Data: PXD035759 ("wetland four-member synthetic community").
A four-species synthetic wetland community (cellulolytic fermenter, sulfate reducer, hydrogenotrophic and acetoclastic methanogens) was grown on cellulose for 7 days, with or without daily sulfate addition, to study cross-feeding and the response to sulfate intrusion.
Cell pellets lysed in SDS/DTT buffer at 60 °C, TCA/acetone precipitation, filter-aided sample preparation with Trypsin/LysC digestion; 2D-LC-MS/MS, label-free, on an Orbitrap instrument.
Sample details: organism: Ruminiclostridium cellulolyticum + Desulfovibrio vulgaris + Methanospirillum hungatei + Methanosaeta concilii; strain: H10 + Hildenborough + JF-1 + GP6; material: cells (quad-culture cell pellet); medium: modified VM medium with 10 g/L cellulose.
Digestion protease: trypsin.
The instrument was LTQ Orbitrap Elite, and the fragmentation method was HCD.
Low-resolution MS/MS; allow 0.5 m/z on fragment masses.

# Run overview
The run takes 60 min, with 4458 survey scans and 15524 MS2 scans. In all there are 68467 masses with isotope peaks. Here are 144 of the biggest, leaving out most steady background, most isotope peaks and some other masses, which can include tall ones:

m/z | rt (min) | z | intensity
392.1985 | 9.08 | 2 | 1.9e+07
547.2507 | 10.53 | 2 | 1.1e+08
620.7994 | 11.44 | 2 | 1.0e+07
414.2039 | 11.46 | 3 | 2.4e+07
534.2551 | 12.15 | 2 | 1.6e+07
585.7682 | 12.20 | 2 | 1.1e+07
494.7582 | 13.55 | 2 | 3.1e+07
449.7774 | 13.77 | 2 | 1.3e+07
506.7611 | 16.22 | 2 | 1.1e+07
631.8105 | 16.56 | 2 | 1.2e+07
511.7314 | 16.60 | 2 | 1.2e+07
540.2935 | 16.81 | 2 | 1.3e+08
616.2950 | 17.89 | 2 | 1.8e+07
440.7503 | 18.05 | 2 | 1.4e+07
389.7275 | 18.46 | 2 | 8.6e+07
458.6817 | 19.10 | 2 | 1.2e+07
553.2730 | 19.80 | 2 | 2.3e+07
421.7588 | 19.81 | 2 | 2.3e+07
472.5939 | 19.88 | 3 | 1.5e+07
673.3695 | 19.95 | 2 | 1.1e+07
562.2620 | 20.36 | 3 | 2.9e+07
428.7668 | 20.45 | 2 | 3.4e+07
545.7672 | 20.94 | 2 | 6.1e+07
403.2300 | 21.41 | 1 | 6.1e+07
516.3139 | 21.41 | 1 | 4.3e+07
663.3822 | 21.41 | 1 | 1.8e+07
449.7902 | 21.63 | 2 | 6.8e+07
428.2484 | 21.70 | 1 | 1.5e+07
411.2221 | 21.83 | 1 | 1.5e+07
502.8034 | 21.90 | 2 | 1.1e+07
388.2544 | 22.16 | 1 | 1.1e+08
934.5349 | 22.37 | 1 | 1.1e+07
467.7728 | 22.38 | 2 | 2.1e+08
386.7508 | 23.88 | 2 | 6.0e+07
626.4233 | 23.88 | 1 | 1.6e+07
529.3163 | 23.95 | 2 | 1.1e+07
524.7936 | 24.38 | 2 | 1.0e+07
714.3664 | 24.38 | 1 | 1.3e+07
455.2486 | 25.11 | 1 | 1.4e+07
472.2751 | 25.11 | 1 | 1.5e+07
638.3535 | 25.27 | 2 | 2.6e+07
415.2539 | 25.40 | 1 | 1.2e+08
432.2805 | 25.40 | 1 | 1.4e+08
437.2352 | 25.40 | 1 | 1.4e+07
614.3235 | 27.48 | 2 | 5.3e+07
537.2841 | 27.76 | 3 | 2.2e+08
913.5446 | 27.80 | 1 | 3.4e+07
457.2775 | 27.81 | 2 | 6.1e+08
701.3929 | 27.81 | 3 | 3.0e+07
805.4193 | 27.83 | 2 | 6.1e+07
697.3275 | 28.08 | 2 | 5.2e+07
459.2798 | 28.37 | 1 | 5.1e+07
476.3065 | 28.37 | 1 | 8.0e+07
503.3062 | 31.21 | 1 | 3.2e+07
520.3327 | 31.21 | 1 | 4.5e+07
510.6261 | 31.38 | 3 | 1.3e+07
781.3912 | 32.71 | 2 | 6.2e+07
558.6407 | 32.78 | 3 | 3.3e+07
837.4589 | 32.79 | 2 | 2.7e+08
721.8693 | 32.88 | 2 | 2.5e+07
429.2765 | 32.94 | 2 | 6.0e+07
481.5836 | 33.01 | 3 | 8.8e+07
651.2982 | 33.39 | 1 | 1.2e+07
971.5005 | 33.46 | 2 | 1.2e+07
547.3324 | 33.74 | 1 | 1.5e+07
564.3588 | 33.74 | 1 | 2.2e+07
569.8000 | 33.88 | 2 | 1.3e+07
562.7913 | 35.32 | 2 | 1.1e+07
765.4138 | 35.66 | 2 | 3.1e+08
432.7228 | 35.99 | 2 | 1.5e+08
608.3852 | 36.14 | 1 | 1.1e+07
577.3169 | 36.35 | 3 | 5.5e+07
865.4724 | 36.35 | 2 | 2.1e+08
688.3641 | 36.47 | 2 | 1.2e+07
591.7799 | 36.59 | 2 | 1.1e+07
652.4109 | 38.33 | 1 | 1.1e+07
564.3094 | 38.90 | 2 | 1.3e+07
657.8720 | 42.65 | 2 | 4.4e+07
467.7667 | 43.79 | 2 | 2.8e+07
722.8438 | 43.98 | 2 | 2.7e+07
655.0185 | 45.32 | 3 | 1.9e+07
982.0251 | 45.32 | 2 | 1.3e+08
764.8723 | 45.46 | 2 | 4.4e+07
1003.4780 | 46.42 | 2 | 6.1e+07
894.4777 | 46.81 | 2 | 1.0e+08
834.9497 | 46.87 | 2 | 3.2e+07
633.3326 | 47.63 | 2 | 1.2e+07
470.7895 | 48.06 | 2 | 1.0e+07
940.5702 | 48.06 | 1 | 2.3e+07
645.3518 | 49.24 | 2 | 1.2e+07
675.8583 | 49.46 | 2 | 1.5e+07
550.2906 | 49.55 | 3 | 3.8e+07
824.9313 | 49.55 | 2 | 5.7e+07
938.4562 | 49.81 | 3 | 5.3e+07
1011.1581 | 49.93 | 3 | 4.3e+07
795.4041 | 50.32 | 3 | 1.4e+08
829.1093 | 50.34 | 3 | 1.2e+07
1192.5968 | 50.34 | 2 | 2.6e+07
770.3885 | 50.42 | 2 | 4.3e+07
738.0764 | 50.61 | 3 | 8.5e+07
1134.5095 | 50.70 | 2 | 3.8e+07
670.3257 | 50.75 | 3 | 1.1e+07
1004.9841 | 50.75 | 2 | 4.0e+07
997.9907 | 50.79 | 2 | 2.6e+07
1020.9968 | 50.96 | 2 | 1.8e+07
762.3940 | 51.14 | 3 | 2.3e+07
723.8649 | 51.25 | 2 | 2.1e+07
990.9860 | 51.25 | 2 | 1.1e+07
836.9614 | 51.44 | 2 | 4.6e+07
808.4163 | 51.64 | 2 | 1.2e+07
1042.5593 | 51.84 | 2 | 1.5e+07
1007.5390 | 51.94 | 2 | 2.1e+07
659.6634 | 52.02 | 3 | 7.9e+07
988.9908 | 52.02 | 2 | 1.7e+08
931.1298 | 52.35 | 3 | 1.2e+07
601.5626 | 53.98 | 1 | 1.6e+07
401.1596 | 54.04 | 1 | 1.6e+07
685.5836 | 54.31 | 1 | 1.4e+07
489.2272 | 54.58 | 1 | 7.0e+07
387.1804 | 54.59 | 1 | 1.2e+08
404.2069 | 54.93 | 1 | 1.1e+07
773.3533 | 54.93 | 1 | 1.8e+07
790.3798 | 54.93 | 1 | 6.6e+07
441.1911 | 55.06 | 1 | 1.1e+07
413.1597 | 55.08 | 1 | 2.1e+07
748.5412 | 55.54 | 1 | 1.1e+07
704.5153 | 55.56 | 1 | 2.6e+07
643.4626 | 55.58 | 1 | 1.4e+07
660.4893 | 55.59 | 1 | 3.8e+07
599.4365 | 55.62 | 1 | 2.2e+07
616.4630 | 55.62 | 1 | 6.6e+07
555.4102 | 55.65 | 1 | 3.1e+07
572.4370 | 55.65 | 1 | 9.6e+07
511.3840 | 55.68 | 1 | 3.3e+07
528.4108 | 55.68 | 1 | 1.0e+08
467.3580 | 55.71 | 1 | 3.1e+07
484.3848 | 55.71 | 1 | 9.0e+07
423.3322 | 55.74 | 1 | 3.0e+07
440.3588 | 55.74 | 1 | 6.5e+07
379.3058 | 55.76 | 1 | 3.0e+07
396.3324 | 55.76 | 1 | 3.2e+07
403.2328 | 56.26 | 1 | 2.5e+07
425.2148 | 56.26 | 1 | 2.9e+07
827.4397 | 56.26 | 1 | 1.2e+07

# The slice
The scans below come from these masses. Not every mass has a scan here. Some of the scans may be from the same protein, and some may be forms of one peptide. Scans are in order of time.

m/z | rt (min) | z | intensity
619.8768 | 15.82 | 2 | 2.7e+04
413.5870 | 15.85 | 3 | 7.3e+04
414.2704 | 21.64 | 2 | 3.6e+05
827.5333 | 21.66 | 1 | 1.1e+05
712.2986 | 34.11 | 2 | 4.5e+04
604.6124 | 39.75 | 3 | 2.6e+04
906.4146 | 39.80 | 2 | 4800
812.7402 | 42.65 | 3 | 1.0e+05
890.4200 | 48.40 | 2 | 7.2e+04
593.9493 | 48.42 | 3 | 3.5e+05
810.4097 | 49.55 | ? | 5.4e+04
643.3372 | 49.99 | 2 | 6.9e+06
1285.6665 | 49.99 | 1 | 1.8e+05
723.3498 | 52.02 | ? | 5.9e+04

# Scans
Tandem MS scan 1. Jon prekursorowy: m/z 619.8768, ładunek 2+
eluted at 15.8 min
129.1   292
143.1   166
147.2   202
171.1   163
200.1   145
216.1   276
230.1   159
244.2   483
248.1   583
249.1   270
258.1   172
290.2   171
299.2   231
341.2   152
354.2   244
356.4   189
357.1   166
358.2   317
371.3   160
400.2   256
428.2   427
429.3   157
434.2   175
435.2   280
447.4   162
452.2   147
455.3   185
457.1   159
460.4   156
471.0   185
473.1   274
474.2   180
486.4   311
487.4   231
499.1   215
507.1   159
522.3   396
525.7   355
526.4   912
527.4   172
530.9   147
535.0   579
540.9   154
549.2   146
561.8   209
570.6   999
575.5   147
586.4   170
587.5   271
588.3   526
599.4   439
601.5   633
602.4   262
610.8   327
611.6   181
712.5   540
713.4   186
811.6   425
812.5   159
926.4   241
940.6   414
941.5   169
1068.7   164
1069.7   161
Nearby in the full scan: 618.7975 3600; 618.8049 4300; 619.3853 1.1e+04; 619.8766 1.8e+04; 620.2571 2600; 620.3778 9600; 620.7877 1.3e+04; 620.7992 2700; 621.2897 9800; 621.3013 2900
What each peak is: 129.1 -> y1-18; 143.1 -> a2; 147.2 -> y1; 171.1 -> b2; 244.2 -> y2; 299.2 -> b3; 341.2 -> y3-17; 358.2 -> y3; 400.2 -> a4; 428.2 -> b4; 429.3 -> b4 iso1; 471.0 -> y8(2+); 486.4 -> y4; 535.0 -> y9(2+); 570.6 -> y10(2+); 599.4 -> y5; 610.8 -> precursor-18(2+); 712.5 -> y6; 713.4 -> y6 iso1; 811.6 -> y7; 812.5 -> y7 iso1; 940.6 -> y8; 941.5 -> y8 iso1; 1068.7 -> y9
Ranking: {"VAQEVLLKNPK": "99%"}
Source protein: Arsenate reductase and related (Ccel_2309, B8I4Z2)

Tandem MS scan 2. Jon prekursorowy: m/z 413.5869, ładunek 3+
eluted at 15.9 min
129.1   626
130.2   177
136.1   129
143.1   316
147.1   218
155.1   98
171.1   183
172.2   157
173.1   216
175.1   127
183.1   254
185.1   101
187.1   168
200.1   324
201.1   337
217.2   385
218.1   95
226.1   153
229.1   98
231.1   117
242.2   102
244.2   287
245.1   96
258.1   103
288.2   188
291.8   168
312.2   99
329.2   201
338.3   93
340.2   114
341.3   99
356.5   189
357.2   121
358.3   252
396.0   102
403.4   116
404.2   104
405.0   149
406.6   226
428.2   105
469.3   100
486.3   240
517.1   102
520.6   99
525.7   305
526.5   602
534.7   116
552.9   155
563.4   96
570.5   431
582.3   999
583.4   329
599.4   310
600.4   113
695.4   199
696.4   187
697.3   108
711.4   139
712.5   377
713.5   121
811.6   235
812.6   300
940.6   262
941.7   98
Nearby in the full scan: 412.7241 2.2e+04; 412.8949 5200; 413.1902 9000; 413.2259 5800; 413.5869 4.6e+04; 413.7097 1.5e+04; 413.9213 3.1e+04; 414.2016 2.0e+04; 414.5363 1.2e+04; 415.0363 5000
The same neutral mass as scan 1, at another charge and at about the same time. Recurring here: scan 1's y2, y3, y4, y5, y6, y7, y8 and y10(2+).
What each peak is: 129.1 -> y1-18; 143.1 -> a2; 147.1 -> y1; 171.1 -> b2; 244.2 -> y2; 340.2 -> y3-18; 358.3 -> y3; 406.6 -> y7(2+); 428.2 -> b4; 469.3 -> y4-17; 486.3 -> y4; 570.5 -> y10(2+); 599.4 -> y5; 600.4 -> y5 iso1; 695.4 -> y6-17; 712.5 -> y6; 713.5 -> y6 iso1; 811.6 -> y7; 940.6 -> y8; 941.7 -> y8 iso1
Ranking: {"VAQEVLLKNPK": "99%"}
Source protein: Arsenate reductase and related (Ccel_2309, B8I4Z2)

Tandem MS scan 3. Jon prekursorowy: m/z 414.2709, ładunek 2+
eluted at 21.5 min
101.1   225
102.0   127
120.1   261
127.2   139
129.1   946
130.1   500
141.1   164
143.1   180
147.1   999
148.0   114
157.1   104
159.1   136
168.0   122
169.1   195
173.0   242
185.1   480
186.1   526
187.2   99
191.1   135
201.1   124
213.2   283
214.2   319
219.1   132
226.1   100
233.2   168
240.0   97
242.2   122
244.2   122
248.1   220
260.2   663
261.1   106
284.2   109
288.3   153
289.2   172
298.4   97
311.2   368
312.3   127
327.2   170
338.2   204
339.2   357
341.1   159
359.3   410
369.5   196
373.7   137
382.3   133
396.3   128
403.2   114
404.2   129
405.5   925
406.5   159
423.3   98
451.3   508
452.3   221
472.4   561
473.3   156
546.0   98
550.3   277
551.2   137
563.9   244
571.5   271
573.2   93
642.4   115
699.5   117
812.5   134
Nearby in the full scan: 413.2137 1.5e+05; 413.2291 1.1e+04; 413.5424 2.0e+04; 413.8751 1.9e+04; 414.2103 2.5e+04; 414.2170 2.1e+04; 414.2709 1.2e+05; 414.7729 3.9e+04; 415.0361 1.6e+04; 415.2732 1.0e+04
What each peak is: 101.1 -> a1; 129.1 -> y1-18; 147.1 -> y1; 169.1 -> b2-17; 186.1 -> b2; 226.1 -> b3-17; 242.2 -> y2-18; 260.2 -> y2; 338.2 -> b4-18; 359.3 -> y3; 405.5 -> precursor-18(2+); 451.3 -> b5-18; 472.4 -> y4; 473.3 -> y4 iso1; 550.3 -> b6-18; 642.4 -> y6; 699.5 -> y7
Ranking: {"QGGLLVIK": "99%"}
Source protein: Acetate--CoA ligase (Mhun_1721, Q2FLK7, Methanospirillum hungatei)

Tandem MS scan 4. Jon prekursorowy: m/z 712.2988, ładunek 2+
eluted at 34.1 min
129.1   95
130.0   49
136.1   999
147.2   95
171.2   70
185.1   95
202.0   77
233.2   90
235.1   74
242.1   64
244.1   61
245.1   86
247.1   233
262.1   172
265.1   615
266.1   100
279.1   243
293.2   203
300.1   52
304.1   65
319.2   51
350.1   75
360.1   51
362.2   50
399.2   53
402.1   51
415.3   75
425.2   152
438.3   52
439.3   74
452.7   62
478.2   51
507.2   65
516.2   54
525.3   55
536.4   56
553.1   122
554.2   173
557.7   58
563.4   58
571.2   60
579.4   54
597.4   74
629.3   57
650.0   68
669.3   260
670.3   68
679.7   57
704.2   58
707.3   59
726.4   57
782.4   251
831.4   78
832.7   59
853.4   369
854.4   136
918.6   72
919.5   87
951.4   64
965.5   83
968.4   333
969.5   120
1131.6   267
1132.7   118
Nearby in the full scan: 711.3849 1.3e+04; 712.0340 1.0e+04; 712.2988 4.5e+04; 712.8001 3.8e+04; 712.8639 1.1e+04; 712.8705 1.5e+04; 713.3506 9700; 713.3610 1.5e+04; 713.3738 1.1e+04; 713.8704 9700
What each peak is: 129.1 -> y1-18; 136.1 -> Imm-Y; 147.2 -> y1; 244.1 -> y2-18; 245.1 -> y2-17; 262.1 -> y2; 265.1 -> a2; 293.2 -> b2; 425.2 -> y3; 553.1 -> b4-18; 554.2 -> y4; 571.2 -> b4; 669.3 -> y5; 670.3 -> y5 iso1; 782.4 -> y6; 853.4 -> y7; 854.4 -> y7 iso1; 951.4 -> y8-17; 968.4 -> y8; 969.5 -> y8 iso1; 1131.6 -> y9; 1132.7 -> y9 iso1
Ranking: {"EYYDALDQ[Deamidated]YDK": "98%"}
Source protein: Extracellular solute-binding protein family 1 (Ccel_0150, B8I4I4)

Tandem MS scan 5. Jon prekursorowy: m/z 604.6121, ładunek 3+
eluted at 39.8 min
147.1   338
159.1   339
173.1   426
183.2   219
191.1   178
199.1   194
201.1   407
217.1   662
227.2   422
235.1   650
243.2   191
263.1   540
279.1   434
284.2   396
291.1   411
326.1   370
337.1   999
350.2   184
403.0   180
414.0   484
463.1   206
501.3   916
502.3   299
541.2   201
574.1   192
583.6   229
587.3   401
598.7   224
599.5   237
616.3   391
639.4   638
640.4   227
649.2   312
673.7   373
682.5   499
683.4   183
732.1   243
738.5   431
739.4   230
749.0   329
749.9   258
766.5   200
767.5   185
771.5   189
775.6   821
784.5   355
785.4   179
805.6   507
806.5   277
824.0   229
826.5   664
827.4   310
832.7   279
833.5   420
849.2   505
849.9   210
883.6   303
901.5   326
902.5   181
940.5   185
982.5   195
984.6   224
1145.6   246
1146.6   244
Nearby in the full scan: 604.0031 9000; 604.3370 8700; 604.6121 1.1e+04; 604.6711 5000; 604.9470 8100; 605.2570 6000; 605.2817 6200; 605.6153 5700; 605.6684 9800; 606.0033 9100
What each peak is: 147.1 -> y1; 199.1 -> y3(2+); 235.1 -> a2; 263.1 -> b2; 284.2 -> y2; 350.2 -> b3; 587.3 -> b9(2+); 598.7 -> precursor-18(3+); 639.4 -> y5; 640.4 -> y5 iso1; 682.5 -> y10(2+); 732.1 -> y11(2+); 738.5 -> y6; 739.4 -> y6 iso1; 766.5 -> y12-18(2+); 775.6 -> y12(2+); 824.0 -> y13-18(2+); 832.7 -> y13(2+); 901.5 -> y7; 902.5 -> y7 iso1; 1145.6 -> y9
Ranking: {"FDSVW[Dioxidation]DEYVNQLHK": "90%"}
Source protein: Extracellular solute-binding protein family 1 (Ccel_0150, B8I4I4)

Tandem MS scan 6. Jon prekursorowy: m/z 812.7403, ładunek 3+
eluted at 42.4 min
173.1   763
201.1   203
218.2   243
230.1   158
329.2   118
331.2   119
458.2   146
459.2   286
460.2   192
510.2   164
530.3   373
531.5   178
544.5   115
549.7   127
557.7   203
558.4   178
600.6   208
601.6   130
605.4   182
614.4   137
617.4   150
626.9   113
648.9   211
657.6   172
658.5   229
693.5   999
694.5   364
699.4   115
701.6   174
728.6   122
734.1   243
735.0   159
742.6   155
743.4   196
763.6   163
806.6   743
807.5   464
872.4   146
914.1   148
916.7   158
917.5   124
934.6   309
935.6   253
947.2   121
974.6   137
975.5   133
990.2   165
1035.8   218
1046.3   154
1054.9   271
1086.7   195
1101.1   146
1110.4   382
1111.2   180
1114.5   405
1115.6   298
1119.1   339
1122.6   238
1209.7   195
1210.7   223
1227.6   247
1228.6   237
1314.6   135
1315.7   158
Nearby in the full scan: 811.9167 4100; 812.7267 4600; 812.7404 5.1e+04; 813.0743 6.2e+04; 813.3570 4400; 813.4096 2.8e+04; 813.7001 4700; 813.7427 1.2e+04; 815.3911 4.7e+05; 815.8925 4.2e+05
What each peak is: 173.1 -> a2; 201.1 -> b2; 218.2 -> y2; 329.2 -> b3; 331.2 -> y3; 458.2 -> b4; 459.2 -> y4; 530.3 -> y5; 531.5 -> y5 iso1; 614.4 -> b11(2+); 648.9 -> b12-18(2+); 693.5 -> y6; 694.5 -> y6 iso1; 701.6 -> b13(2+); 806.6 -> y7; 807.5 -> y7 iso1; 872.4 -> b16(2+); 916.7 -> y17(2+); 934.6 -> y8; 990.2 -> y18(2+); 1035.8 -> y9; 1101.1 -> b20-18(2+); 1110.4 -> b20(2+); 1114.5 -> b10; 1115.6 -> b10 iso1; 1122.6 -> y10; 1209.7 -> y11; 1227.6 -> b11; 1228.6 -> b11 iso1; 1314.6 -> b12
Ranking: {"SIQEM[Oxidation]LGHSDISSTQIYAQIAK": "99%"}
Source protein: Tyrosine recombinase XerC (xerC, B8I2V9)

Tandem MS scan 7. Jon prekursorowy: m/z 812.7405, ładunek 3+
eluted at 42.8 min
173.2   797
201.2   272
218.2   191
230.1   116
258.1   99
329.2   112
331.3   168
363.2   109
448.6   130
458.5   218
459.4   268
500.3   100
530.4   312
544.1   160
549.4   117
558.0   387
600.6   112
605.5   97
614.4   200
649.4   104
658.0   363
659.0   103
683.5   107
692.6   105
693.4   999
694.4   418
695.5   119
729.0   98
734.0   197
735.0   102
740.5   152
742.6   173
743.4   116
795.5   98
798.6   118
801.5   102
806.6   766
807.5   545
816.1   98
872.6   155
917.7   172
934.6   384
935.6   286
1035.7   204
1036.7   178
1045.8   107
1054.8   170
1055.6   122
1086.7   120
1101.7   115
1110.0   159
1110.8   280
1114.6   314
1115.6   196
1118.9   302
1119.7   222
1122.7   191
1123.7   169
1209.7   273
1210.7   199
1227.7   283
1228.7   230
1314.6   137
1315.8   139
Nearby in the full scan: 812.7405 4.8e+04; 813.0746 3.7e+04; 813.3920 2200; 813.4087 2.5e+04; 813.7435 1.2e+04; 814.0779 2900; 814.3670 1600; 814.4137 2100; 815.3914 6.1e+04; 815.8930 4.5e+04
Same precursor as scan 6 and at about the same time. Recurring here: that scan's y4, y5, y6, y7, y8, y9, y10 and y11.
What each peak is: 173.2 -> a2; 201.2 -> b2; 218.2 -> y2; 329.2 -> b3; 331.3 -> y3; 459.4 -> y4; 500.3 -> b9(2+); 530.4 -> y5; 558.0 -> b10(2+); 605.5 -> y11(2+) or b11-18(2+); 614.4 -> b11(2+); 658.0 -> b12(2+); 692.6 -> b13-18(2+); 693.4 -> y6; 694.4 -> y6 iso1; 806.6 -> y7; 816.1 -> b15(2+); 872.6 -> b16(2+); 934.6 -> y8; 935.6 -> y8 iso1; 1035.7 -> y9; 1054.8 -> y19(2+); 1114.6 -> b10; 1115.6 -> b10 iso1; 1118.9 -> y20(2+); 1122.7 -> y10; 1123.7 -> y10 iso1; 1209.7 -> y11; 1210.7 -> y11 iso1; 1227.7 -> b11; 1228.7 -> b11 iso1; 1314.6 -> b12; 1315.8 -> b12 iso1
Ranking: {"SIQEM[Oxidation]LGHSDISSTQIYAQIAK": "99%"}
Source protein: Tyrosine recombinase XerC (xerC, B8I2V9)

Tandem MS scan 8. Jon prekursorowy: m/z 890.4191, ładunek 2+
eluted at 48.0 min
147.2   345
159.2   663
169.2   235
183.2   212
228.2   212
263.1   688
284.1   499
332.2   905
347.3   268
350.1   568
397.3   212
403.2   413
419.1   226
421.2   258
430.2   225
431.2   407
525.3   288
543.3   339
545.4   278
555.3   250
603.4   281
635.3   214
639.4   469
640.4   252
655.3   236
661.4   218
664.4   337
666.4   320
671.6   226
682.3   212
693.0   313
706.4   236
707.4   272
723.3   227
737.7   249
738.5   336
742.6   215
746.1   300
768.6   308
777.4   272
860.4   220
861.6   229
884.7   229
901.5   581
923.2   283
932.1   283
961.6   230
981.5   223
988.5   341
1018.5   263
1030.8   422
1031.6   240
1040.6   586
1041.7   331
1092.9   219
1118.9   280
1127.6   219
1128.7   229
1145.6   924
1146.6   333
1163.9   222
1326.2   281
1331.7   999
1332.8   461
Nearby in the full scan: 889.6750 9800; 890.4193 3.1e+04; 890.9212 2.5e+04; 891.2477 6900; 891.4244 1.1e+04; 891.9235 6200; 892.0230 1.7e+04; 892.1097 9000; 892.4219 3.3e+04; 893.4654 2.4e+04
Compared with scan 5, the neutral mass is about 31.99 Da lighter. The peaks in common include that scan's b2, b3, y1, y2, y5, y6, y7 and y9. Shifted by that mass, divided by the ion's charge: scan 5's y10(2+) to 666.4.
What each peak is: 147.2 -> y1; 159.2 -> Imm-W; 263.1 -> b2; 284.1 -> y2; 332.2 -> b3-18; 350.1 -> b3; 397.3 -> y3; 421.2 -> a4; 431.2 -> b4-18; 525.3 -> y4; 635.3 -> b5; 639.4 -> y5; 640.4 -> y5 iso1; 666.4 -> y10(2+); 738.5 -> y6; 901.5 -> y7; 1030.8 -> y8; 1031.6 -> y8 iso1; 1127.6 -> y9-18; 1145.6 -> y9; 1146.6 -> y9 iso1; 1331.7 -> y10; 1332.8 -> y10 iso1
Ranking: {"FDSVWDEYVNQLHK": "99%"}
Source protein: Extracellular solute-binding protein family 1 (Ccel_0150, B8I4I4)

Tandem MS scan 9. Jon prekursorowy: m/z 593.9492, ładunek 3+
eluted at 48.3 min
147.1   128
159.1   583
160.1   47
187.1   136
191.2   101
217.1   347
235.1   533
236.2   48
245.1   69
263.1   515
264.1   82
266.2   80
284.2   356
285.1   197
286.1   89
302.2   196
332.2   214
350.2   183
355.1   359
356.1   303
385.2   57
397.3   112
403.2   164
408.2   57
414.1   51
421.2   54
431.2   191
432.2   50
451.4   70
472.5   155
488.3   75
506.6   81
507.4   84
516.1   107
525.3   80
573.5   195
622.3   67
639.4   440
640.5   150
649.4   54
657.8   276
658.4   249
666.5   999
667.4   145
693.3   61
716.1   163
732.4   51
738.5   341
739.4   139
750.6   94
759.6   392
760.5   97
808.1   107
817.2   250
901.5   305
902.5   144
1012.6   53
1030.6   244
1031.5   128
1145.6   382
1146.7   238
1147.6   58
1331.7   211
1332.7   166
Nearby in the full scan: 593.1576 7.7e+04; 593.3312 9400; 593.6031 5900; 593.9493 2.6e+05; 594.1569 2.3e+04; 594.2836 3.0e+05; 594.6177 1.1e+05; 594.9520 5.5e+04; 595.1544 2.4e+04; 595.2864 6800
The same neutral mass as scan 8, at another charge and at about the same time. Shared peaks include scan 8's y4, y5, y6, y7, y8, y9, y10 and y10(2+).
What each peak is: 147.1 -> y1; 159.1 -> Imm-W; 235.1 -> a2; 245.1 -> b2-18; 263.1 -> b2; 266.2 -> y2-18; 284.2 -> y2; 332.2 -> b3-18; 350.2 -> b3; 397.3 -> y3; 421.2 -> a4; 431.2 -> b4-18 or b7-18(2+); 451.4 -> y7(2+); 516.1 -> y8(2+); 525.3 -> y4; 573.5 -> y9(2+); 622.3 -> y5-17; 639.4 -> y5; 640.5 -> y5 iso1; 666.5 -> y10(2+); 716.1 -> y11(2+); 732.4 -> b6-18; 738.5 -> y6; 739.4 -> y6 iso1; 750.6 -> y12-18(2+); 759.6 -> y12(2+); 817.2 -> y13(2+); 901.5 -> y7; 902.5 -> y7 iso1; 1012.6 -> y8-18; 1030.6 -> y8; 1031.5 -> y8 iso1; 1145.6 -> y9; 1146.7 -> y9 iso1; 1331.7 -> y10; 1332.7 -> y10 iso1
Ranking: {"FDSVWDEYVNQLHK": "99%"}
Source protein: Extracellular solute-binding protein family 1 (Ccel_0150, B8I4I4)

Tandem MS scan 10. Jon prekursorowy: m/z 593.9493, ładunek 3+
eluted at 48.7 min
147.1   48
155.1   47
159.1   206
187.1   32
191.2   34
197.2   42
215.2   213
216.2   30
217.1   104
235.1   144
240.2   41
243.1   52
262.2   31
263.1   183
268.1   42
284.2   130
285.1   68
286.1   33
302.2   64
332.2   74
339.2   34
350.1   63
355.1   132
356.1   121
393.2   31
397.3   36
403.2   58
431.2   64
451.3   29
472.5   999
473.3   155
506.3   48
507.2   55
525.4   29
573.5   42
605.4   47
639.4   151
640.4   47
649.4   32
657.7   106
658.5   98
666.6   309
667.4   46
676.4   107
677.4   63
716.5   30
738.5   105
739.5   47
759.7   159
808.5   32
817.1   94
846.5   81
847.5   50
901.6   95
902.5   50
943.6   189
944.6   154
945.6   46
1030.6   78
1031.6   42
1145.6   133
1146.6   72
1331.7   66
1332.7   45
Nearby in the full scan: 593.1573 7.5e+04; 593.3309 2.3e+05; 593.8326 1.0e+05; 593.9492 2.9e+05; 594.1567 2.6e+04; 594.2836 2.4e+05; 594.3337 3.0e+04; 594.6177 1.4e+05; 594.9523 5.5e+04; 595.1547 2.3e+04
The same precursor as scan 9 and at about the same time. The peaks in common include that scan's y7(2+), y8, y9, y9(2+), y10, y10(2+), y12(2+) and y13(2+).
What each peak is: 147.1 -> y1; 159.1 -> Imm-W; 235.1 -> a2; 263.1 -> b2; 284.2 -> y2; 332.2 -> b3-18; 350.1 -> b3; 397.3 -> y3; 451.3 -> y7(2+); 525.4 -> y4; 573.5 -> y9(2+); 639.4 -> y5; 640.4 -> y5 iso1; 666.6 -> y10(2+); 738.5 -> y6; 739.5 -> y6 iso1; 759.7 -> y12(2+); 817.1 -> y13(2+); 901.6 -> y7; 902.5 -> y7 iso1; 1030.6 -> y8; 1031.6 -> y8 iso1; 1145.6 -> y9; 1146.6 -> y9 iso1; 1331.7 -> y10; 1332.7 -> y10 iso1
Ranking: {"FDSVWDEYVNQLHK": "99%"}
Source protein: Extracellular solute-binding protein family 1 (Ccel_0150, B8I4I4)

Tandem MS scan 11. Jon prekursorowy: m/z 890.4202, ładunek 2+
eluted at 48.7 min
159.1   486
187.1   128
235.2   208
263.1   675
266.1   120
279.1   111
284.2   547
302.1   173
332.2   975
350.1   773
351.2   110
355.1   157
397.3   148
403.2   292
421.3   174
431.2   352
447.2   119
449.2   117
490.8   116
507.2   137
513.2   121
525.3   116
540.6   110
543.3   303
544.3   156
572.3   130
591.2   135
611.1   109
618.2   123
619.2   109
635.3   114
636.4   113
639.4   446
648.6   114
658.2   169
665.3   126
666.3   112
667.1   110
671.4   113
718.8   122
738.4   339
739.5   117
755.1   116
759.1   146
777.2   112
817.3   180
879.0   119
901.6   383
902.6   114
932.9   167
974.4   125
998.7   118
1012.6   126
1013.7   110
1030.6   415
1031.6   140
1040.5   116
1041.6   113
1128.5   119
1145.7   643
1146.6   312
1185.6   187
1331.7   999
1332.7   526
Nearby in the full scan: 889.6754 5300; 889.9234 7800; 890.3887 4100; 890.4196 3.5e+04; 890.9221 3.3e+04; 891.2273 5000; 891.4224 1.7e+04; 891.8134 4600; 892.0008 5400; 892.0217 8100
The same neutral mass as scan 9, in a different charge state and at about the same time. Recurring here: scan 9's y3, y4, y5, y6, y7, y8, y9 and y10.
What each peak is: 159.1 -> Imm-W; 235.2 -> a2; 263.1 -> b2; 266.1 -> y2-18; 284.2 -> y2; 332.2 -> b3-18; 350.1 -> b3; 351.2 -> b3 iso1; 397.3 -> y3; 421.3 -> a4; 431.2 -> b4-18; 449.2 -> b4; 525.3 -> y4; 635.3 -> b5; 639.4 -> y5; 738.4 -> y6; 739.5 -> y6 iso1; 901.6 -> y7; 902.6 -> y7 iso1; 1012.6 -> y8-18; 1030.6 -> y8; 1031.6 -> y8 iso1; 1145.7 -> y9; 1146.6 -> y9 iso1; 1331.7 -> y10; 1332.7 -> y10 iso1
Ranking: {"FDSVWDEYVNQLHK": "99%"}
Source protein: Extracellular solute-binding protein family 1 (Ccel_0150, B8I4I4)

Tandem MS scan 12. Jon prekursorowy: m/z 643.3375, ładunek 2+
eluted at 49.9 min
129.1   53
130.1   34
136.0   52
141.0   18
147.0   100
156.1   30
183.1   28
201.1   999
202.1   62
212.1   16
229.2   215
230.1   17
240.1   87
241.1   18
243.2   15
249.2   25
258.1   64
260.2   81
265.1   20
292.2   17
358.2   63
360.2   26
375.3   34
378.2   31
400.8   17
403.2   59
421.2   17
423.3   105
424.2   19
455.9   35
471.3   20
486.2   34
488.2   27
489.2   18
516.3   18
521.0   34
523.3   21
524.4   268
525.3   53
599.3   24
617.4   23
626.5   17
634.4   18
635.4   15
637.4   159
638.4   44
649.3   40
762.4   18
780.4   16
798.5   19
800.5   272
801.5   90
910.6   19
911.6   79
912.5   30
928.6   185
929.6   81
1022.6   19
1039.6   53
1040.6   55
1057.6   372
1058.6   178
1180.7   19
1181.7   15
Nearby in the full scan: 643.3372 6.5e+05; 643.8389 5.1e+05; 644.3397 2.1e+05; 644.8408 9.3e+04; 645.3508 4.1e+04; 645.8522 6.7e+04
What each peak is: 129.1 -> y1-18; 136.0 -> Imm-Y; 147.0 -> y1; 201.1 -> a2; 229.2 -> b2; 260.2 -> y2; 358.2 -> b3; 423.3 -> y3; 424.2 -> y3 iso1; 455.9 -> y7-18(2+); 486.2 -> b4; 524.4 -> y4; 525.3 -> y4 iso1; 637.4 -> y5; 638.4 -> y5 iso1; 649.3 -> b5; 762.4 -> b6; 800.5 -> y6; 801.5 -> y6 iso1; 911.6 -> y7-17; 912.5 -> y7-17 iso1; 928.6 -> y7; 929.6 -> y7 iso1; 1039.6 -> y8-18; 1040.6 -> y8-17; 1057.6 -> y8; 1058.6 -> y8 iso1
Ranking: {"DIEQYITYLK": "99%"}
Source protein: Tyrosine recombinase XerC (xerC, B8I2V9)

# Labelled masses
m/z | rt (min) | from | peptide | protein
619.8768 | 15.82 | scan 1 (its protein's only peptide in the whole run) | VAQEVLLKNPK | Arsenate reductase and related (B8I4Z2) (rests on one peptide)
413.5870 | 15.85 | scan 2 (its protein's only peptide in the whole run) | VAQEVLLKNPK | Arsenate reductase and related (B8I4Z2) (rests on one peptide)
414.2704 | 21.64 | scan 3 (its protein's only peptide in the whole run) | QGGLLVIK | Acetate--CoA ligase (Q2FLK7) (rests on one peptide)
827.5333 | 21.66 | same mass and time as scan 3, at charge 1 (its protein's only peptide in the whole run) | QGGLLVIK | Acetate--CoA ligase (Q2FLK7) (rests on one peptide)
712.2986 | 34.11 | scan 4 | EYYDALDQ[Deamidated]YDK | Extracellular solute-binding protein family 1 (B8I4I4)
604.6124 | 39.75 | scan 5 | FDSVW[Dioxidation]DEYVNQLHK | Extracellular solute-binding protein family 1 (B8I4I4)
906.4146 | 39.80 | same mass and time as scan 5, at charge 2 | FDSVW[Dioxidation]DEYVNQLHK | Extracellular solute-binding protein family 1 (B8I4I4)
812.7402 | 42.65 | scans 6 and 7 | SIQEM[Oxidation]LGHSDISSTQIYAQIAK | xerC
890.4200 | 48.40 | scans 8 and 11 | FDSVWDEYVNQLHK | Extracellular solute-binding protein family 1 (B8I4I4)
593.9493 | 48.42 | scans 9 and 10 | FDSVWDEYVNQLHK | Extracellular solute-binding protein family 1 (B8I4I4)
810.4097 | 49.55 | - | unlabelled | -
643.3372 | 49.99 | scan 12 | DIEQYITYLK | xerC
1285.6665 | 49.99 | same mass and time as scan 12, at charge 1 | DIEQYITYLK | xerC
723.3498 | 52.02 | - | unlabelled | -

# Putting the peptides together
- Scans 4, 5, 8, 9, 10 and 11: 2 peptides of Extracellular solute-binding protein family 1 (Ccel_0150, B8I4I4). These scans cover residues 458-468 and 532-545 of its 567 residues.
- Scans 6, 7 and 12: 2 peptides of Tyrosine recombinase XerC (xerC, B8I2V9). These scans cover residues 29-38 and 259-280 of its 294 residues.